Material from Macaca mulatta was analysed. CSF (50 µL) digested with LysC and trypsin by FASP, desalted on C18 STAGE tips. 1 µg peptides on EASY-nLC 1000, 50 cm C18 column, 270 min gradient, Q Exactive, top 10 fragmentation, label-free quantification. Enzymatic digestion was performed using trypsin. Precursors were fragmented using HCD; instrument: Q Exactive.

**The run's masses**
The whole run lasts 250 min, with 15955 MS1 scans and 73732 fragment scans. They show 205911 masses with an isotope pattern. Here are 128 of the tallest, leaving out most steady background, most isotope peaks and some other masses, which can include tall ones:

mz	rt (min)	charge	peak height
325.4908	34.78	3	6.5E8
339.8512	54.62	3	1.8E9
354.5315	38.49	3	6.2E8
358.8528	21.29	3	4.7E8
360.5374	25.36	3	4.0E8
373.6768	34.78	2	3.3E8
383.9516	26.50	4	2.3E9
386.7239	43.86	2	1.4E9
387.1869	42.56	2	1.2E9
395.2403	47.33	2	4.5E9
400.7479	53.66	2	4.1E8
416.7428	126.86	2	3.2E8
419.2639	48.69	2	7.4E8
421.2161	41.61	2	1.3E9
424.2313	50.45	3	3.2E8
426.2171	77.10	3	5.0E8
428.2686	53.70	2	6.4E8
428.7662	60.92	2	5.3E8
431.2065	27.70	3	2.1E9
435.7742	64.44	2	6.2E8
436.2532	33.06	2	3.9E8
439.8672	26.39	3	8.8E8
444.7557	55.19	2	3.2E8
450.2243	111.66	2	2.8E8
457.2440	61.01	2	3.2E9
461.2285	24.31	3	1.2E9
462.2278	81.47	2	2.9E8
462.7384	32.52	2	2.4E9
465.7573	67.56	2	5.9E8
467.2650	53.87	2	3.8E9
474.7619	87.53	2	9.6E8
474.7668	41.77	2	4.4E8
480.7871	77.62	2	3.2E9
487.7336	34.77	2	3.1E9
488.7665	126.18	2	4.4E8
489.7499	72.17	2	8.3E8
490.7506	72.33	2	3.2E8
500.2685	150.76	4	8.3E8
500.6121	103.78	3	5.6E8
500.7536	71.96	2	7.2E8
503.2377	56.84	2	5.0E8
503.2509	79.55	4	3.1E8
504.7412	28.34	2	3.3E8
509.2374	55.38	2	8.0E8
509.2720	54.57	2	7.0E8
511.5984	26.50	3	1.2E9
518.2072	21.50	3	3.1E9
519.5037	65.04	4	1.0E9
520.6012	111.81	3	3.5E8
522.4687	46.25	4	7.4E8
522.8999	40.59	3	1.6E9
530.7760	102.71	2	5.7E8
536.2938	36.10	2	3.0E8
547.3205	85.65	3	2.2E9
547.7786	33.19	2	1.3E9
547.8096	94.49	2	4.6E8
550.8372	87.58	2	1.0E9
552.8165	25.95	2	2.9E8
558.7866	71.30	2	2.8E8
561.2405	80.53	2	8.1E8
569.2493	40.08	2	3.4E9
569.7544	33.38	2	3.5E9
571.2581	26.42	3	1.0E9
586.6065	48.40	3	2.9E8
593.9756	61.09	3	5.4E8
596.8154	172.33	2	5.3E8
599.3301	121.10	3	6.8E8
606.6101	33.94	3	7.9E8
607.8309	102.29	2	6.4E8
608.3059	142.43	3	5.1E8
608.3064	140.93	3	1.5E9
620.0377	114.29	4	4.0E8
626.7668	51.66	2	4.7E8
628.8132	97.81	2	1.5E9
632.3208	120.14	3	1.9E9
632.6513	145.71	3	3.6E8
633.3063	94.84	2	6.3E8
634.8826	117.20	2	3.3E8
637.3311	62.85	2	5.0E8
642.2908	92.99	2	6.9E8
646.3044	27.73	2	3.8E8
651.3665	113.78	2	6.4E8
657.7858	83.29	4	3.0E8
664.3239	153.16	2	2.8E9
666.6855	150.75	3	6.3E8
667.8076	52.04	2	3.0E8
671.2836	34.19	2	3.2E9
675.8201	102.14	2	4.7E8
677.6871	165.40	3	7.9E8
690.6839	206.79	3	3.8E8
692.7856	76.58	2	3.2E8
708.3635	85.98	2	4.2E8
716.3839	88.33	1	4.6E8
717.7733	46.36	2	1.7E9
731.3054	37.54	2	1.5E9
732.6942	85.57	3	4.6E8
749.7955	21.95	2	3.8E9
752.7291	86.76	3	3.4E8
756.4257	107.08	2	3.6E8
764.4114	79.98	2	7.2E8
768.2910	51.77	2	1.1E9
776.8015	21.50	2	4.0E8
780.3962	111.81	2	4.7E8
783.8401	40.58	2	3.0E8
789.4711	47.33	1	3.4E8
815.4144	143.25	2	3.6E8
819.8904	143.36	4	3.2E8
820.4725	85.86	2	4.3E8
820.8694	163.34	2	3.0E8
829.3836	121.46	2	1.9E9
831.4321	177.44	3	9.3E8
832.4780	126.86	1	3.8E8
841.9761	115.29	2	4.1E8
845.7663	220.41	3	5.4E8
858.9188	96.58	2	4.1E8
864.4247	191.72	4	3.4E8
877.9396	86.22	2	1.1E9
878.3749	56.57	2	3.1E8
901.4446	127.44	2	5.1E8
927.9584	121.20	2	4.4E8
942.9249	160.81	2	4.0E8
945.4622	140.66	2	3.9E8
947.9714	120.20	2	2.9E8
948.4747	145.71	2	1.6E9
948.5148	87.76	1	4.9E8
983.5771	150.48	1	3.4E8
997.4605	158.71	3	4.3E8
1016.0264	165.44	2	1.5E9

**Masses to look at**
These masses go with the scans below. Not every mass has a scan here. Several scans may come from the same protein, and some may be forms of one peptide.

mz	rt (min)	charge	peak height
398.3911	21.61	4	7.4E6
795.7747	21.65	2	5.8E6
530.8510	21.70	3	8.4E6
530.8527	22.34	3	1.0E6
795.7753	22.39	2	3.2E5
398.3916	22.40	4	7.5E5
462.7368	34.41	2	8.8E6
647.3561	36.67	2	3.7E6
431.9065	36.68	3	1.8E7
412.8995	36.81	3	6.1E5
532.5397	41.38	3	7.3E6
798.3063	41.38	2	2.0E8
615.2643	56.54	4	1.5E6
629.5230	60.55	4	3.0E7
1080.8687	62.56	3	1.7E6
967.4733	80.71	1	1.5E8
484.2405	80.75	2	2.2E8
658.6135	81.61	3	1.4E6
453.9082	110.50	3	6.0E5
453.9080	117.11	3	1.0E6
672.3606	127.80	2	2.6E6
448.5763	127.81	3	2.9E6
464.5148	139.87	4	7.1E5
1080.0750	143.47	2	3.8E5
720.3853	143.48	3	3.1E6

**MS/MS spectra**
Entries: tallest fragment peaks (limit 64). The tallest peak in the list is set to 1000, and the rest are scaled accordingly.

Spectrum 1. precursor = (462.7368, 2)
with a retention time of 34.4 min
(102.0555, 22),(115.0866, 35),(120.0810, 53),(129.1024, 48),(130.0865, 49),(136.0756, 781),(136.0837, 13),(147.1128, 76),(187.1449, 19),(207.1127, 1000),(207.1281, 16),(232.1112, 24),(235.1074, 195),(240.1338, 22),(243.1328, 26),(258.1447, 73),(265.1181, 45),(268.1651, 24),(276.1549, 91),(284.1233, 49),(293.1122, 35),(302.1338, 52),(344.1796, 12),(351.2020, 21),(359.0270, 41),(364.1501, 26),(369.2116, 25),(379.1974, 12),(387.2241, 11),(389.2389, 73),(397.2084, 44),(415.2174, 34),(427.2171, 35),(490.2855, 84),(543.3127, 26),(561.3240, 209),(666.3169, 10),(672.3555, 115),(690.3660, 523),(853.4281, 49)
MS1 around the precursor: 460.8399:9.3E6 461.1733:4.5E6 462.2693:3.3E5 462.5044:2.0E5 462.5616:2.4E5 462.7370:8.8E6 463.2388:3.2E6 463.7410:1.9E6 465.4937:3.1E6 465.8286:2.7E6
Assignments: y1 +K 147.11, y2 +E 276.15, y3 +L 389.24, y4 +T 490.29, y5 +A 561.32, y6 +E 690.37, y7 +Y 853.43, y7(2+) 427.22, b2 +AY 235.11, b3 +E 364.15, y1-H2O 129.10, y1-NH3 130.09, y2-H2O 258.14, y5-H2O 543.31, y6-H2O 672.36, a2 207.11, int. LE 243.13, int. YE-CO 265.12, int. EAT-H2O 284.12, int. YE 293.11, int. EAT 302.13, int. TLE 344.18, int. EATL 415.22, imm E 102.06, imm Y 136.08
Proposed peptide: AYEATLEK, probability 0.99
Source protein: Albumin (ALB, Q28522)

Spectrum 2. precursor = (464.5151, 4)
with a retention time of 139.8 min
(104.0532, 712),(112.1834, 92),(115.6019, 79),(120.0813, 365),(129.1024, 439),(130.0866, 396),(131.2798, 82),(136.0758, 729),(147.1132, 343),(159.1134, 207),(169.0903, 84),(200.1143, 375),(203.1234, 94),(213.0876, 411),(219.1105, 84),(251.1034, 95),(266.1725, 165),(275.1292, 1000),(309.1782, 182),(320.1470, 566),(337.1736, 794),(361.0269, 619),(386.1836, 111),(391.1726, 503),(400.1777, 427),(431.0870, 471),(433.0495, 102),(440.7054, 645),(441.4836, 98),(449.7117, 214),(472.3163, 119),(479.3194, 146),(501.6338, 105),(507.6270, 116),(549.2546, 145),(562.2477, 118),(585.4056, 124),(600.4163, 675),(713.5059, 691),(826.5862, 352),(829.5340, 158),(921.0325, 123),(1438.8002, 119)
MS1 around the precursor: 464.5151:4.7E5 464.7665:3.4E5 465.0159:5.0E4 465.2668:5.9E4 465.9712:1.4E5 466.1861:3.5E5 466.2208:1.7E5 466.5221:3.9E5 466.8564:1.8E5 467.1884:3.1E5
Assignments: y1 +K 147.11, y5 600.42, y6 +L 713.51, y7 +L 826.59, y8(2+) +M 479.32, b1 +[Carbamyl]-R 200.11, b2 +H 337.17, b2(2+) 169.09, b4 +PD 549.25, b4(2+) 275.13, b6(2+) +YS 400.18, b7(2+) +V 449.71, y1-H2O 129.10, y1-NH3 130.09, b2-NH3 320.15, b6-H2O(2+) 391.17, b7-H2O(2+) 440.71, a2 309.18, int. PD 213.09, int. YS 251.10, int. PDYSV 562.25, imm M 104.05, imm Y 136.08
Proposed peptide: [Carbamyl]-RHPDYSVMLLLRLAK, probability 0.85
Source protein: Albumin (ALB, Q28522)

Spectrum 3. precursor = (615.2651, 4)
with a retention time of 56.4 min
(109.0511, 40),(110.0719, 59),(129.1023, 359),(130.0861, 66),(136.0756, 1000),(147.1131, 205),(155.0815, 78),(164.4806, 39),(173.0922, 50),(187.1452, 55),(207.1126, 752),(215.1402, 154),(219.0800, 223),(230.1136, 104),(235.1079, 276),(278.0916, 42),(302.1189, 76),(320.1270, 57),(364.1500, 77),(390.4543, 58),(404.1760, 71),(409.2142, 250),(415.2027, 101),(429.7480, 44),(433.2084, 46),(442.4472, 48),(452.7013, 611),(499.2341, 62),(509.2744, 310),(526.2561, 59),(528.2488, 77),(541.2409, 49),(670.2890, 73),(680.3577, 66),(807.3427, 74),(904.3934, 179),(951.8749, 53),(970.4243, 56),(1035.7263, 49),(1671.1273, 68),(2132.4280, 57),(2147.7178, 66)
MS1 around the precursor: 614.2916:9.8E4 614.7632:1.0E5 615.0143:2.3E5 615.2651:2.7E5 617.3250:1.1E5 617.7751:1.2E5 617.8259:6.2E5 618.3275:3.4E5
Compared with scan 1, the neutral mass is about 1533.57 Da heavier. The peaks in common include that scan's b2, b3 and y1.
Assignments: y1 +K 147.11, y4 +C[Carbamidomethyl]YA 541.24, y5 +E 670.29, y6 +H 807.34, y6(2+) 404.18, y7 +P 904.39, y7(2+) 452.70, b2 +AY 235.11, b3 +E 364.15, y1-H2O 129.10, y1-NH3 130.09, a2 207.11, int. AT-H2O 155.08, int. AT 173.09, int. TL-CO 187.15, int. TL 215.14, imm H 110.07, imm Y 136.08
Proposed peptide: AYEATLEKC[Carbamidomethyl]C[Carbamidomethyl]AAADPHEC[Carbamidomethyl]YAK, probability 0.90
Source protein: Albumin (ALB, Q28522)

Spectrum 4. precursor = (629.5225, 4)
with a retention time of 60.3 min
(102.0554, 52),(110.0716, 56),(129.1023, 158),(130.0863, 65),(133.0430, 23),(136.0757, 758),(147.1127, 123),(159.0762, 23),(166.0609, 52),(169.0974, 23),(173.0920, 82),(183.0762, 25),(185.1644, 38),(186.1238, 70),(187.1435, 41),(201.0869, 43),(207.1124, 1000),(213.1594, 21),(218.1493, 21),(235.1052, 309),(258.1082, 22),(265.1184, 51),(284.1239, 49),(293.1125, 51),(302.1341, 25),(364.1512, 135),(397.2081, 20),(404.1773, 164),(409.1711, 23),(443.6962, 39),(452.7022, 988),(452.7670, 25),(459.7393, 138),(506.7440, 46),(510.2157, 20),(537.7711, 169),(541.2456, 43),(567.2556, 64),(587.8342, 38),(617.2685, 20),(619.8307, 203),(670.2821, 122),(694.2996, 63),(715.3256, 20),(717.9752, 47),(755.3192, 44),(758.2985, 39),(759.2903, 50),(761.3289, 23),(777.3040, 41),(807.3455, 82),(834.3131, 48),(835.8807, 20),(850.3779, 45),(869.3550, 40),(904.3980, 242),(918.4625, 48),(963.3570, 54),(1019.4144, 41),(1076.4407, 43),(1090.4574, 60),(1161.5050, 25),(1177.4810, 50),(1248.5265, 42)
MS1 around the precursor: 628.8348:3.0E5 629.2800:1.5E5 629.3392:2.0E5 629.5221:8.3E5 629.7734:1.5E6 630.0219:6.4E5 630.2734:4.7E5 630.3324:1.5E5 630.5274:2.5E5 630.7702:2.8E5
Relative to scan 3, this peptide measures about 57.03 Da heavier. Shared peaks include that scan's b3, y1, y4, y5, y6, y6(2+), y7 and y7(2+).
Assignments: y1 +K 147.11, y2 +A 218.15, y4 +C[Carbamidomethyl]Y 541.25, y5 +E 670.28, y6 +H 807.35, y6(2+) 404.18, y7 +P 904.40, y7(2+) 452.70, y7(3+) 302.13, y8 +D 1019.41, y8(2+) 510.22, y9 +A 1090.46, y10 +A 1161.51, y14(2+) 869.36, y17(3+) +TLE 694.30, y18(3+) +A 717.98, b2 +AY 235.11, b3 +E 364.15, y1-H2O 129.10, y1-NH3 130.09, y7-H2O(2+) 443.70, a2 207.11, int. AT 173.09, int. EA-H2O 183.08, int. EA 201.09, int. AAD 258.11, int. YE-CO 265.12, int. ADP 284.12, int. YE 293.11, imm E 102.06, imm H 110.07, imm C(cam) 133.04, imm Y 136.08
Proposed peptide: AYEATLEK[Carbamidomethyl]C[Carbamidomethyl]C[Carbamidomethyl]AAADPHEC[Carbamidomethyl]YAK, probability 0.70
Source protein: Albumin (ALB, Q28522), if the peptide is right

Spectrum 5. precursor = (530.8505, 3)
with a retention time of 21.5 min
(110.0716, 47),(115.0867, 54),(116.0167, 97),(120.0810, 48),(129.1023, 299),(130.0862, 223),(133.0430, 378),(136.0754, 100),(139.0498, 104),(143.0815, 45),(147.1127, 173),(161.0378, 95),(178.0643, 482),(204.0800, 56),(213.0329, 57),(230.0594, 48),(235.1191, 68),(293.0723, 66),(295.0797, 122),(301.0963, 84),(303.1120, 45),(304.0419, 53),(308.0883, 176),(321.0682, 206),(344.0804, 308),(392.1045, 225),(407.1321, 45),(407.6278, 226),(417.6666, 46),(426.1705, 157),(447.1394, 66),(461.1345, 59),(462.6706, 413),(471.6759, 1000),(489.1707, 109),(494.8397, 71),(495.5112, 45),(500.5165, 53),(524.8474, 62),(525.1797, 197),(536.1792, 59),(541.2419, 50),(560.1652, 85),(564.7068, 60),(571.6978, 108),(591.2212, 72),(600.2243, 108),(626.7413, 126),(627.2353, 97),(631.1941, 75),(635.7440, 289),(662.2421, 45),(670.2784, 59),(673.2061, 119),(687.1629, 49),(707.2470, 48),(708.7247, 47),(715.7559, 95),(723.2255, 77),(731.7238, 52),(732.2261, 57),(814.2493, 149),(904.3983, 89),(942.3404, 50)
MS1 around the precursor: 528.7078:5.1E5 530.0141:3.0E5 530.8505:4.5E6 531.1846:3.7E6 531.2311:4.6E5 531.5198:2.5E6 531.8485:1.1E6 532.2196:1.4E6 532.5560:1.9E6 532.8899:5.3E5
Compared with scan 3, the neutral mass is about 867.50 Da lighter. Recurring here: scan 3's y1, y4, y5 and y7.
Assignments: y1 +K 147.11, y4 +C[Carbamidomethyl]YA 541.24, y5 +E 670.28, y7 +PH 904.40, y9(2+) +AD[Cation:Ca] 564.71, y10(2+) +A 600.22, y11(2+) +A 635.74, y12(2+) +C[Carbamidomethyl] 715.76, b2 +C[Carbamidomethyl]C[Carbamidomethyl] 321.07, b3 +A 392.10, b8(2+) 461.13, y1-H2O 129.10, y1-NH3 130.09, y10-H2O(2+) 591.22, y11-H2O(2+) 626.74, y11-NH3(2+) 627.24, y12-NH3(2+) 707.25, a1 133.04, a2 293.07, parent-H2O(3+) 524.85, parent-NH3(3+) 525.18, int. C[Carbamidomethyl]AA 303.11, imm H 110.07, imm Y 136.08
Proposed peptide: C[Carbamidomethyl]C[Carbamidomethyl]AAADPHEC[Carbamidomethyl]YAK with a calcium ion in place of two protons (+37.947 Da) (unlocalised), probability 0.90
Source protein: Albumin (ALB, Q28522)

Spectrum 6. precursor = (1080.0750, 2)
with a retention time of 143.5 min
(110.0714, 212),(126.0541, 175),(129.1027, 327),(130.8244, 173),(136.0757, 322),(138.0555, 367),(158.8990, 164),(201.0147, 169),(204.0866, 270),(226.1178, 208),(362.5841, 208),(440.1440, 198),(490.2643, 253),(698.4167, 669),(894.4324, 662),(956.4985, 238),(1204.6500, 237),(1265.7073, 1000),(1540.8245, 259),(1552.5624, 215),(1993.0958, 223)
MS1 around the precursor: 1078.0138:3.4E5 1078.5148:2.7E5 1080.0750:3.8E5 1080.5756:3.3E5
Assignments: y6 698.42, y8 +EE 956.50, y11 +PLV 1265.71, y13 +FQ 1540.82, b4 490.26, b7 +EFQ 894.43, y1-H2O 129.10, int. QP 226.12
Proposed peptide: KVFDEFQPLVEEPQNLVK, probability 0.90
Source protein: Albumin (ALB, Q28522)

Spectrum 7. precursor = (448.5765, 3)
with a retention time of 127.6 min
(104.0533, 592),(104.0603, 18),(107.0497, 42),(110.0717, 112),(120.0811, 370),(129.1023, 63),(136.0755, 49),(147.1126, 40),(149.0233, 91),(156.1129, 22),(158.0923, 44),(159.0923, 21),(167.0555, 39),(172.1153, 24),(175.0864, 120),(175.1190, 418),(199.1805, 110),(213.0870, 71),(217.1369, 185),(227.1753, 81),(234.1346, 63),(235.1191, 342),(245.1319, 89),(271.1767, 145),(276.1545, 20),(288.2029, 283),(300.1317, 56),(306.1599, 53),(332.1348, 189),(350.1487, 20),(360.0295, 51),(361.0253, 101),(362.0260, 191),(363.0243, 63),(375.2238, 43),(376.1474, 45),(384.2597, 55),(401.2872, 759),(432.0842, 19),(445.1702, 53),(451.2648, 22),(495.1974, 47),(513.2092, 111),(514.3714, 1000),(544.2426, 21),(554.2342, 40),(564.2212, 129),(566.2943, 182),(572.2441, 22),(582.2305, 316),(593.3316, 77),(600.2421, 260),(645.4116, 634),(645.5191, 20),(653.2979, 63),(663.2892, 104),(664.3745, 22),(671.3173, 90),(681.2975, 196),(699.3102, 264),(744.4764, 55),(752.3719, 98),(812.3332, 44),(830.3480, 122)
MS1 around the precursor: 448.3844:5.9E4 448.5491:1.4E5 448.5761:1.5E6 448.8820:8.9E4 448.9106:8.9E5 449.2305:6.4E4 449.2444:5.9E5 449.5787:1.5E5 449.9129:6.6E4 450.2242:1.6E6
Assignments: y1 +R 175.12, y2 +L 288.20, y3 +L 401.29, y4 +L 514.37, y5 +M 645.41, y6 +V 744.48, b2 +HP 235.12, b3 +D 350.15, b4 +Y 513.21, b5 +S 600.24, b6 +V 699.31, b7 +M 830.35, y1-NH3 158.09, y2-NH3 271.18, y3-NH3 384.26, b3-H2O 332.13, b4-H2O 495.20, b5-H2O 582.23, b6-H2O 681.30, b7-H2O 812.33, a5 572.24, a6 671.32, int. LL-CO 199.18, int. PD 213.09, int. ML-CO 217.14, int. LL 227.18, int. ML 245.13, int. PDY 376.15, imm M 104.05, imm H 110.07, imm Y 136.08
Proposed peptide: HPDYSVMLLLR, probability 0.99
Source protein: Albumin (ALB, Q28522)

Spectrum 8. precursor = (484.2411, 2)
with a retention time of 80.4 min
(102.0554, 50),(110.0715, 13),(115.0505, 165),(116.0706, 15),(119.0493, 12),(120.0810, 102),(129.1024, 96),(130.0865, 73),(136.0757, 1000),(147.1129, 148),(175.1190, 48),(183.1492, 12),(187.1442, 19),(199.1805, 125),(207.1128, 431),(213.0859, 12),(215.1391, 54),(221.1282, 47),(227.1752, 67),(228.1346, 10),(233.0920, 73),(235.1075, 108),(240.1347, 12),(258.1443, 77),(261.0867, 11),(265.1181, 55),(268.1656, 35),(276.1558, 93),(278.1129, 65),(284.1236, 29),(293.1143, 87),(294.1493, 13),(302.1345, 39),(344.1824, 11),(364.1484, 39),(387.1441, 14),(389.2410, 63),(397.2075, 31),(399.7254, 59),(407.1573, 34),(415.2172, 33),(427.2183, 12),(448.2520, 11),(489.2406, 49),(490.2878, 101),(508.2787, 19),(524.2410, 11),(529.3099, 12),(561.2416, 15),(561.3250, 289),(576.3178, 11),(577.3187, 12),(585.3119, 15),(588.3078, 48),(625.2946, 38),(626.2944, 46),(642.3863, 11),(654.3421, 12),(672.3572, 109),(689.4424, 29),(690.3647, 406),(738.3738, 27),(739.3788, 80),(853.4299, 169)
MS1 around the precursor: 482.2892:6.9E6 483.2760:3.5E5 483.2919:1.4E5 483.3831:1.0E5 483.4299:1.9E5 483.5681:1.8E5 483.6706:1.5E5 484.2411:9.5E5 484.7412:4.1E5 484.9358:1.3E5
Compared with scan 1, this peptide measures about 43.01 Da heavier. The peaks in common include scan 1's y1, y2, y3, y4, y5, y6, y7 and y7(2+). Shifted by that mass: scan 1's b2 to 278.11, b3 to 407.16.
Assignments: y1 +K 147.11, y2 +E 276.16, y3 +L 389.24, y4 +T 490.29, y5 +A 561.33, y6 +E 690.36, y7 +Y 853.43, y7(2+) 427.22, b1 +[Carbamyl]-A 115.05, b2 +Y 278.11, b3 +E 407.16, y1-H2O 129.10, y1-NH3 130.09, y2-H2O 258.14, y6-H2O 672.36, int. TL-CO 187.14, int. TL 215.14, int. YE-CO 265.12, int. EAT-H2O 284.12, int. YE 293.11, int. EAT 302.13, int. TLE 344.18, int. YEA 364.15, int. EATL 415.22, imm E 102.06, imm Y 136.08
Proposed peptide: [Carbamyl]-AYEATLEK, probability 0.80
Source protein: Albumin (ALB, Q28522), if the peptide is right

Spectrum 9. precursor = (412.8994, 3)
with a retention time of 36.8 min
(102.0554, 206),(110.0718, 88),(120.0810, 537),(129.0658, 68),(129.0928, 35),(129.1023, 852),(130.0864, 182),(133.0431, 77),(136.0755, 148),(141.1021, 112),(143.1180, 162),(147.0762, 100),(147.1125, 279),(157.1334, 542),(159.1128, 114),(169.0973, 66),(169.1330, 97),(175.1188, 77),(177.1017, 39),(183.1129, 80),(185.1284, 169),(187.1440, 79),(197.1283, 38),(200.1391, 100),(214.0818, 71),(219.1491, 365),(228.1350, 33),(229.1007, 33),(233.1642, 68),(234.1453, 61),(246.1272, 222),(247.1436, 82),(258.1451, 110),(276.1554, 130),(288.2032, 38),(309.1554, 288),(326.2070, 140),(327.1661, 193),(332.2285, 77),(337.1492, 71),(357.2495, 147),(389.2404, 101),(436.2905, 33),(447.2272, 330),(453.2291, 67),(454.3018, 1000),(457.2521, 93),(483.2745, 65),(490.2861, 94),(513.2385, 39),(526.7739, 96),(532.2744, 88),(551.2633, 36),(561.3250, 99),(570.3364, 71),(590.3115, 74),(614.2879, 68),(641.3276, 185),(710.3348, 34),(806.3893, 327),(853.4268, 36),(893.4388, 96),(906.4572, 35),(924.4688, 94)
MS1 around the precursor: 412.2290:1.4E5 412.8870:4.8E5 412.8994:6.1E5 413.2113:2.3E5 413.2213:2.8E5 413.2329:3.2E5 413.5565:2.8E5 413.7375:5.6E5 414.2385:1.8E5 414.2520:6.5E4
Against scan 1, the neutral mass is about 312.22 Da heavier. The peaks in common include scan 1's y1, y2, y3, y4, y5 and y7.
Assignments: y1 +K 147.11, y2 +E 276.16, y3 +L 389.24, y4 +T 490.29, y5 +A 561.33, y7 +YE 853.43, y8 +A 924.47, b2 +LA 185.13, y1-H2O 129.10, y1-NH3 130.09, y2-H2O 258.15, y8-H2O 906.46, a2 157.13, imm E 102.06, imm Y 136.08
Proposed peptide: LAKAYEATLEK, probability 0.99
Source protein: Albumin (ALB, Q28522)

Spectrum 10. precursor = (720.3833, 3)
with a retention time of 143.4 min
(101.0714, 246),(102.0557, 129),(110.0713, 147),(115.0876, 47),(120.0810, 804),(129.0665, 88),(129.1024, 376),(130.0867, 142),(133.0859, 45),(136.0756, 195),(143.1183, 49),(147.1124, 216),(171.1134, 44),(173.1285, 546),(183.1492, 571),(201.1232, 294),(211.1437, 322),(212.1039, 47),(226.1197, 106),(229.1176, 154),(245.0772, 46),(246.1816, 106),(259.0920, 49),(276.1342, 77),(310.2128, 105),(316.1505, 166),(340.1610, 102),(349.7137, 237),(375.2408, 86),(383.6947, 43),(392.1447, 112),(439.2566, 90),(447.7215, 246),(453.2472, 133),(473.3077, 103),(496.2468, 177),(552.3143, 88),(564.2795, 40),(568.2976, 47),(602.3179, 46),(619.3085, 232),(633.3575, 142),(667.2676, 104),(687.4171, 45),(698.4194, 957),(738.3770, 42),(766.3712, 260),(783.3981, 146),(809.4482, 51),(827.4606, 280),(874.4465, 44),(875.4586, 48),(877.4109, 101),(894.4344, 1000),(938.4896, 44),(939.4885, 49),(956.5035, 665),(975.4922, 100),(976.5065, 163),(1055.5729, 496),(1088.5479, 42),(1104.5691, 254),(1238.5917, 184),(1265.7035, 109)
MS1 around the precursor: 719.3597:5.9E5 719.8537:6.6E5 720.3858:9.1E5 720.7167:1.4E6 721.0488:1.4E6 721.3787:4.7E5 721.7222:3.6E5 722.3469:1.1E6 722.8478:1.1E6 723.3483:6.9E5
The same neutral mass as scan 6, in a different charge state and at about the same time. Recurring here: that scan's b7, y6, y8 and y11.
Assignments: y1 +K 147.11, y2 +V 246.18, y4 +NL 473.31, y6 +PQ 698.42, y6(2+) 349.71, y7 +E 827.46, y8 +E 956.50, y9 +V 1055.57, y11 +PL 1265.70, y11(2+) 633.36, b3 +KVF 375.24, b5 +DE 619.31, b6 +F 766.37, b6(2+) 383.69, b7 +Q 894.43, b7(2+) 447.72, b8(2+) +P 496.25, b9 +L 1104.57, b10(2+) +V 602.32, y1-H2O 129.10, y1-NH3 130.09, y7-H2O 809.45, y8-H2O 938.49, b2-NH3 211.14, b7-NH3 877.41, a6 738.38, int. VE-CO 201.12, int. QP 226.12, int. VE 229.12, int. DE 245.08, int. EE 259.09, int. FQ 276.13, int. PLV 310.21, int. PQN 340.16, int. FDE 392.14, int. PLVE 439.26, int. PQNL 453.25, int. PQNLV 552.31, int. PLVEE 568.30, imm Q 101.07, imm E 102.06, imm F 120.08, y8-H2O M+1 939.49
Proposed peptide: KVFDEFQPLVEEPQNLVK, probability 0.99
Source protein: Albumin (ALB, Q28522)

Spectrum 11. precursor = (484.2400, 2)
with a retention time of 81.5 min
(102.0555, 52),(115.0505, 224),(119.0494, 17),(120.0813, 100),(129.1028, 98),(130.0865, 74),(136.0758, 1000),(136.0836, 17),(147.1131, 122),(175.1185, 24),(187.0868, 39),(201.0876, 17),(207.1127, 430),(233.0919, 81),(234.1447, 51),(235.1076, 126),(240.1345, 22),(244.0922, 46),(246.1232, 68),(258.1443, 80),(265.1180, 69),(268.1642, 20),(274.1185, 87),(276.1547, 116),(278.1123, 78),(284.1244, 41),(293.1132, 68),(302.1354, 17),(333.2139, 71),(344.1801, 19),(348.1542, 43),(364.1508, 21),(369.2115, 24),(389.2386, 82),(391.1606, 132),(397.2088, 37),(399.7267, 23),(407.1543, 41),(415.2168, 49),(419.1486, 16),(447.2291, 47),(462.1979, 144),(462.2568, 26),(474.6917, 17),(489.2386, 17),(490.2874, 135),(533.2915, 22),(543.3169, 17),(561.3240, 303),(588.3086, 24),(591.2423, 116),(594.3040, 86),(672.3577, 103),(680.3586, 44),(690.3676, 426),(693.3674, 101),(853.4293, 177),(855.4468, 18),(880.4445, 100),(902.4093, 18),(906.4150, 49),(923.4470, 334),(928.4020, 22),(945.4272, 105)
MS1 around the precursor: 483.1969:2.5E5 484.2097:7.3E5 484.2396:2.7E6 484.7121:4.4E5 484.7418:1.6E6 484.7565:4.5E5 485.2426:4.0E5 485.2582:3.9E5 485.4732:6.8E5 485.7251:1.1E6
Compared with scan 1, the neutral mass is about 43.01 Da heavier. Recurring here: that scan's y1, y2, y3, y4, y5, y6 and y7. Moved by the same mass: scan 1's b2 to 278.11, b3 to 407.15.
Assignments: y1 +K 147.11, y2 +E 276.15, y3 +L 389.24, y4 +T 490.29, y5 +A 561.32, y6 +E 690.37, y7 +Y 853.43, b1 +[Carbamyl]-A 115.05, b2 +Y 278.11, b3 +E 407.15, y1-H2O 129.10, y1-NH3 130.09, y2-H2O 258.14, y5-H2O 543.32, y6-H2O 672.36, int. EA 201.09, int. YE-CO 265.12, int. EAT-H2O 284.12, int. YE 293.11, int. EAT 302.14, int. TLE 344.18, int. YEA 364.15, int. EATL 415.22, imm E 102.06, imm Y 136.08
Proposed peptide: [Carbamyl]-AYEATLEK, probability 0.85
Source protein: Albumin (ALB, Q28522)

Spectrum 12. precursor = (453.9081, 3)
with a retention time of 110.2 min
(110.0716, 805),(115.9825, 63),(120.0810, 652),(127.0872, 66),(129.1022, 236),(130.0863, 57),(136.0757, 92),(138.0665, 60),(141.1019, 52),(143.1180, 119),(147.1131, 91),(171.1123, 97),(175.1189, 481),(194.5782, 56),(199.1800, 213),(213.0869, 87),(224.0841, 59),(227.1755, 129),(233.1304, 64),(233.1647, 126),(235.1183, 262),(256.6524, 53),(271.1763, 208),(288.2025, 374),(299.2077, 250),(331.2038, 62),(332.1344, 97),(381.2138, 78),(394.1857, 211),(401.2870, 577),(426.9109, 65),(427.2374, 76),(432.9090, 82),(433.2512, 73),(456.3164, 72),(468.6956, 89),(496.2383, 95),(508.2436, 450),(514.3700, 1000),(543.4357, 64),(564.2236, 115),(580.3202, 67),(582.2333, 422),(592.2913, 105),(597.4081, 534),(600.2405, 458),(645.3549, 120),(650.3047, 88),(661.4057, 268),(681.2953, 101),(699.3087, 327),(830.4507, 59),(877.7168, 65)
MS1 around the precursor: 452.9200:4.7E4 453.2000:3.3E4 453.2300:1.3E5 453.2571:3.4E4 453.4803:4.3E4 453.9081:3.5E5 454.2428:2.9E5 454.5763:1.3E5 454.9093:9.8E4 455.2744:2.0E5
Against scan 7, the neutral mass is about 15.99 Da heavier. Recurring here: scan 7's b2, b5, b6, y1, y2, y3 and y4. Moved by the same mass: scan 7's y5 to 661.41.
Assignments: y1 +R 175.12, y2 +L 288.20, y3 +L 401.29, y4 +L 514.37, y5 +M[Oxidation] 661.41, y5(2+) 331.20, b2 +HP 235.12, b5 +DYS 600.24, b6 +V 699.31, y2-NH3 271.18, y5-CH4SO 597.41, y5-CH4SO(2+) 299.21, b3-H2O 332.13, b5-H2O 582.23, b6-H2O 681.30, int. LL-CO 199.18, int. PD 213.09, int. LL 227.18, imm H 110.07, imm Y 136.08
Proposed peptide: HPDYSVM[Oxidation]LLLR, probability 0.99
Source protein: Albumin (ALB, Q28522)

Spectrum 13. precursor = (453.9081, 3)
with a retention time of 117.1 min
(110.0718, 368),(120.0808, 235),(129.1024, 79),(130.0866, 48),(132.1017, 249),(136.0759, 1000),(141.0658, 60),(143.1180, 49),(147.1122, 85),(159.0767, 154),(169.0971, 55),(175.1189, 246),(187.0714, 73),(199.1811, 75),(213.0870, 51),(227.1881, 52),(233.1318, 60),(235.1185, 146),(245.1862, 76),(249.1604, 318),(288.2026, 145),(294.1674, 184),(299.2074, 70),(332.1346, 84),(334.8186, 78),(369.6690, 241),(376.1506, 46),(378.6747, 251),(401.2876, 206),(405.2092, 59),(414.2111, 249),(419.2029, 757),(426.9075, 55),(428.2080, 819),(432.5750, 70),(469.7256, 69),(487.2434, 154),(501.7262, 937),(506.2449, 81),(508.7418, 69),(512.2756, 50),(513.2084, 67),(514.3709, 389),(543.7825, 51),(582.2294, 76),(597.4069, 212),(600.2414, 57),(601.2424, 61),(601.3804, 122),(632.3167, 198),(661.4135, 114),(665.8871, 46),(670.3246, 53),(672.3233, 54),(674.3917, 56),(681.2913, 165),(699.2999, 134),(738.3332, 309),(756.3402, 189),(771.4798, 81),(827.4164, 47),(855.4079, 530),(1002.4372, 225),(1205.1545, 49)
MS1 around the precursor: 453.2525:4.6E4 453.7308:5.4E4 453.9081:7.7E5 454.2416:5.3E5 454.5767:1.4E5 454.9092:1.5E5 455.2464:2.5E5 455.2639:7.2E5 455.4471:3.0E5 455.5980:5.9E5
Same precursor as scan 12, but 7 min later. Shared peaks include that scan's b2, b5, y1, y2, y3 and y4.
Assignments: y1 +R 175.12, y2 +L 288.20, y3 +L 401.29, y4 +L 514.37, b2 +HP 235.12, b4 +DY 513.21, b5 +S 600.24, y5-CH4SO 597.41, b3-H2O 332.13, b5-H2O 582.23, parent-CH4SO(3+) 432.58, int. PDY 376.15, imm H 110.07, imm Y 136.08
Proposed peptide: HPDYSVM[Oxidation]LLLR, probability 0.99
Source protein: Albumin (ALB, Q28522)

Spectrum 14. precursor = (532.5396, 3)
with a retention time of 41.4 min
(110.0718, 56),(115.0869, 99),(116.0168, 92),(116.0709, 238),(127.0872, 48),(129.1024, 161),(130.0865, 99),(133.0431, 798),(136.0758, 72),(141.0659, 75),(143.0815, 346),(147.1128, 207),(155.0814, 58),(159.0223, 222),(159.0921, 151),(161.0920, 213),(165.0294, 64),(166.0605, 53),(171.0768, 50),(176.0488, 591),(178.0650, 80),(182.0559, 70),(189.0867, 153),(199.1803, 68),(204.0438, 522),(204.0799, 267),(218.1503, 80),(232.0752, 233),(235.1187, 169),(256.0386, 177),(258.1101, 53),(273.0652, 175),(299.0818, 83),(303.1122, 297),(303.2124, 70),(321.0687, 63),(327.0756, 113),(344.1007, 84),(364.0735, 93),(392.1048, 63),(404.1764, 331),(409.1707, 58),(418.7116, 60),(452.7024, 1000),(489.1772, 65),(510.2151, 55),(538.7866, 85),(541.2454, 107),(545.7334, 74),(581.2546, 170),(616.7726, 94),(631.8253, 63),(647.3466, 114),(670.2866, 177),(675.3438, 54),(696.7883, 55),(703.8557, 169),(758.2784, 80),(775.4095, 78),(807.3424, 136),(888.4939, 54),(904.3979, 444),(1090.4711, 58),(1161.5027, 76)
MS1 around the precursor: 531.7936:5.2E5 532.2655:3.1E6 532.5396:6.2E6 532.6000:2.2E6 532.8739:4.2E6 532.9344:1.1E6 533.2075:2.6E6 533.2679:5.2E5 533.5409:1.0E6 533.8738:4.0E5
Compared with scan 5, this peptide measures about 5.07 Da heavier. Shared peaks include scan 5's y1, y4, y5 and y7.
Assignments: y1 +K 147.11, y2 +A 218.15, y4 +C[Carbamidomethyl]Y 541.25, y5 +E 670.29, y6 +H 807.34, y6(2+) 404.18, y7 +P 904.40, y7(2+) 452.70, y8(2+) +D 510.22, y9 +A 1090.47, y9(2+) 545.73, y10 +A 1161.50, y10(2+) 581.25, y11(2+) +A 616.77, y12(2+) +C[Carbamidomethyl] 696.79, b1 +[Carbamyl]-C[Carbamidomethyl] 204.04, b2 +C[Carbamidomethyl] 364.07, y1-H2O 129.10, y1-NH3 130.09, a1 176.05, int. AA-CO 115.09, int. AA 143.08, int. C[Carbamidomethyl]A-CO 204.08, int. C[Carbamidomethyl]A 232.08, int. PH 235.12, int. AAD 258.11, int. C[Carbamidomethyl]AA 303.11, imm H 110.07, imm C(cam) 133.04, imm Y 136.08
Proposed peptide: [Carbamyl]-C[Carbamidomethyl]C[Carbamidomethyl]AAADPHEC[Carbamidomethyl]YAK, probability 0.90
Source protein: Albumin (ALB, Q28522)

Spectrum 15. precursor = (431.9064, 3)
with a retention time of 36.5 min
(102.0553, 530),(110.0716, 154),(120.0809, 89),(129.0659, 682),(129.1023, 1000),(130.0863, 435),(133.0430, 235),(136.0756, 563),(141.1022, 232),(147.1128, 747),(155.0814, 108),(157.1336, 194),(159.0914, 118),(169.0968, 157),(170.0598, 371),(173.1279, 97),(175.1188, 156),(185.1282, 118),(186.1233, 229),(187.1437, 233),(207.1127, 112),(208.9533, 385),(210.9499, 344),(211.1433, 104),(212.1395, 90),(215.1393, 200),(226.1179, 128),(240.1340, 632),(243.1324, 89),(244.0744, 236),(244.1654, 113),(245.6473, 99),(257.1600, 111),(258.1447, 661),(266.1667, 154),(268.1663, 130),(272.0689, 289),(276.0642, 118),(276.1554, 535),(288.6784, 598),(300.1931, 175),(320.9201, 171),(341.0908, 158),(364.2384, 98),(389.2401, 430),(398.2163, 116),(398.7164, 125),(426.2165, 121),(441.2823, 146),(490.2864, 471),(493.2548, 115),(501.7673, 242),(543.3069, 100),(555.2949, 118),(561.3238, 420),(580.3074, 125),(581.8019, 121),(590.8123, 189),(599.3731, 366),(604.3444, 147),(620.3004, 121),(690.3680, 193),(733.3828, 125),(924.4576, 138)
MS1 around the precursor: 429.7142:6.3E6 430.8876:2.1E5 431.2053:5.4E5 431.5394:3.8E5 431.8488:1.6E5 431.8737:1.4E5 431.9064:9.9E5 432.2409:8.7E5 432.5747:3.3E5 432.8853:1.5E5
Against scan 9, the neutral mass is about 57.02 Da heavier. Shared peaks include that scan's b2, y1, y2, y3, y4, y5 and y8.
Assignments: y1 +K 147.11, y2 +E 276.16, y3 +L 389.24, y4 +T 490.29, y4(2+) 245.65, y5 +A 561.32, y6 +E 690.37, y8 +AY 924.46, y9(2+) +K[Carbamidomethyl] 555.29, y10(2+) +A 590.81, b2 +LA 185.13, b4 +K[Carbamidomethyl]A 441.28, b5 +Y 604.34, b6 +E 733.38, y1-H2O 129.10, y1-NH3 130.09, y2-H2O 258.14, b4-H2O(2+) 212.14, a2 157.13, imm E 102.06, imm Y 136.08
Proposed peptide: LAK[Carbamidomethyl]AYEATLEK, probability 0.90
Source protein: Albumin (ALB, Q28522)

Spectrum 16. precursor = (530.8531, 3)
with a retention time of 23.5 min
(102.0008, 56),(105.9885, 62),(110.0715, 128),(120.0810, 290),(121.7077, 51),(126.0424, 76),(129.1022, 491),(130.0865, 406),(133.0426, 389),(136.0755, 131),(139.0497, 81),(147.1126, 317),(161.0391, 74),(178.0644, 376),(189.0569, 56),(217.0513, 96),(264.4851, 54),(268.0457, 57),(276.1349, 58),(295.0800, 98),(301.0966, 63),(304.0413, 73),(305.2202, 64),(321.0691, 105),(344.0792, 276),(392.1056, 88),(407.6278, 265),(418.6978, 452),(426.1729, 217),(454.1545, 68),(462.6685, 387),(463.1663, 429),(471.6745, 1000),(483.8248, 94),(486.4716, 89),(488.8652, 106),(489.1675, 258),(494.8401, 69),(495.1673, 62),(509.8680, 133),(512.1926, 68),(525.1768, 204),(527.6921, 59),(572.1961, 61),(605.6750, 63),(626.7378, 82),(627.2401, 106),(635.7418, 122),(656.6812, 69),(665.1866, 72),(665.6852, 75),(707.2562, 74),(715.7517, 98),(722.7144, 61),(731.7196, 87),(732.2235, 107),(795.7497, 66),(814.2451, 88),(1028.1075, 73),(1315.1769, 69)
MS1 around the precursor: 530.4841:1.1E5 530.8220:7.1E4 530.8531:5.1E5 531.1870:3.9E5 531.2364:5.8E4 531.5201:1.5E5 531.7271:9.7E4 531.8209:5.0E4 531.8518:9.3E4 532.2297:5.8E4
Same precursor as scan 5, but 2 min later. A modification may sit on another residue here, which would move the fragments between the two sites. The peaks in common include scan 5's b2, b3, y1, y11(2+) and y12(2+).
Assignments: y1 +K 147.11, y7(2+) 471.67, y11(2+) 635.74, y12(2+) +C[Carbamidomethyl] 715.75, b2 +C[Carbamidomethyl]C[Carbamidomethyl] 321.07, b3 +A 392.11, b10(2+) 605.68, b12(2+) +YA 722.71, y1-H2O 129.10, y1-NH3 130.09, y7-H2O(2+) 462.67, y7-NH3(2+) 463.17, y11-H2O(2+) 626.74, y11-NH3(2+) 627.24, y12-NH3(2+) 707.26, a1 133.04, parent-NH3(3+) 525.18, imm H 110.07, imm Y 136.08
Proposed peptide: C[Carbamidomethyl]C[Carbamidomethyl]AAADPHEC[Carbamidomethyl]YAK with a calcium ion in place of two protons (+37.947 Da); the site is not settled, probability 0.90
Source protein: Albumin (ALB, Q28522)

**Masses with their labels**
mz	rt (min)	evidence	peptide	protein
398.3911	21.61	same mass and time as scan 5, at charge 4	C[Carbamidomethyl]C[Carbamidomethyl]AAADPHEC[Carbamidomethyl]YAK, carrying a calcium ion in place of two protons (+37.947 Da) at an undetermined site	ALB
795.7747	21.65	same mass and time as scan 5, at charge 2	C[Carbamidomethyl]C[Carbamidomethyl]AAADPHEC[Carbamidomethyl]YAK, carrying a calcium ion in place of two protons (+37.947 Da) at an undetermined site	ALB
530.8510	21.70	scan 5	C[Carbamidomethyl]C[Carbamidomethyl]AAADPHEC[Carbamidomethyl]YAK with a calcium ion in place of two protons (+37.947 Da); the site is not settled	ALB
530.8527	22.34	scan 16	C[Carbamidomethyl]C[Carbamidomethyl]AAADPHEC[Carbamidomethyl]YAK with a calcium ion in place of two protons (+37.947 Da); the site is not settled	ALB
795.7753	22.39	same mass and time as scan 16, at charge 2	C[Carbamidomethyl]C[Carbamidomethyl]AAADPHEC[Carbamidomethyl]YAK, carrying a calcium ion in place of two protons (+37.947 Da) at an undetermined site	ALB
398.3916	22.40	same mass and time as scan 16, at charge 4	C[Carbamidomethyl]C[Carbamidomethyl]AAADPHEC[Carbamidomethyl]YAK and a calcium ion in place of two protons (+37.947 Da), position not fixed by the fragments	ALB
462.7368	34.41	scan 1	AYEATLEK	ALB
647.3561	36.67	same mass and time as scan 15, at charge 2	LAK[Carbamidomethyl]AYEATLEK	ALB
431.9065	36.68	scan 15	LAK[Carbamidomethyl]AYEATLEK	ALB
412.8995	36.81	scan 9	LAKAYEATLEK	ALB
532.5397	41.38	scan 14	[Carbamyl]-C[Carbamidomethyl]C[Carbamidomethyl]AAADPHEC[Carbamidomethyl]YAK	ALB
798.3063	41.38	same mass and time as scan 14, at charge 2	[Carbamyl]-C[Carbamidomethyl]C[Carbamidomethyl]AAADPHEC[Carbamidomethyl]YAK	ALB
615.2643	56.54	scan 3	AYEATLEKC[Carbamidomethyl]C[Carbamidomethyl]AAADPHEC[Carbamidomethyl]YAK	ALB
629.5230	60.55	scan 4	AYEATLEK[Carbamidomethyl]C[Carbamidomethyl]C[Carbamidomethyl]AAADPHEC[Carbamidomethyl]YAK (uncertain)	ALB, if the peptide is right
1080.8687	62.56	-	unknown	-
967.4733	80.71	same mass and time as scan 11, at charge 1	[Carbamyl]-AYEATLEK	ALB
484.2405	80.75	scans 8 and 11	[Carbamyl]-AYEATLEK	ALB
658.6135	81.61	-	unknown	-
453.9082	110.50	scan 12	HPDYSVM[Oxidation]LLLR	ALB
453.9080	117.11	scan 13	HPDYSVM[Oxidation]LLLR	ALB
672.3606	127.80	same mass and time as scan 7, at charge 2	HPDYSVMLLLR	ALB
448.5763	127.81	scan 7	HPDYSVMLLLR	ALB
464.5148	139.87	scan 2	[Carbamyl]-RHPDYSVMLLLRLAK	ALB
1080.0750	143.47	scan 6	KVFDEFQPLVEEPQNLVK	ALB
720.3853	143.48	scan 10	KVFDEFQPLVEEPQNLVK	ALB

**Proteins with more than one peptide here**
- Scans 1, 2, 3, 5, 6, 7, 9, 10, 11, 12, 13, 14, 15 and 16: 7 peptides of Albumin (ALB, Q28522). These scans cover residues 353-405 of its 600 residues. Scans 4 and 8 may belong here too.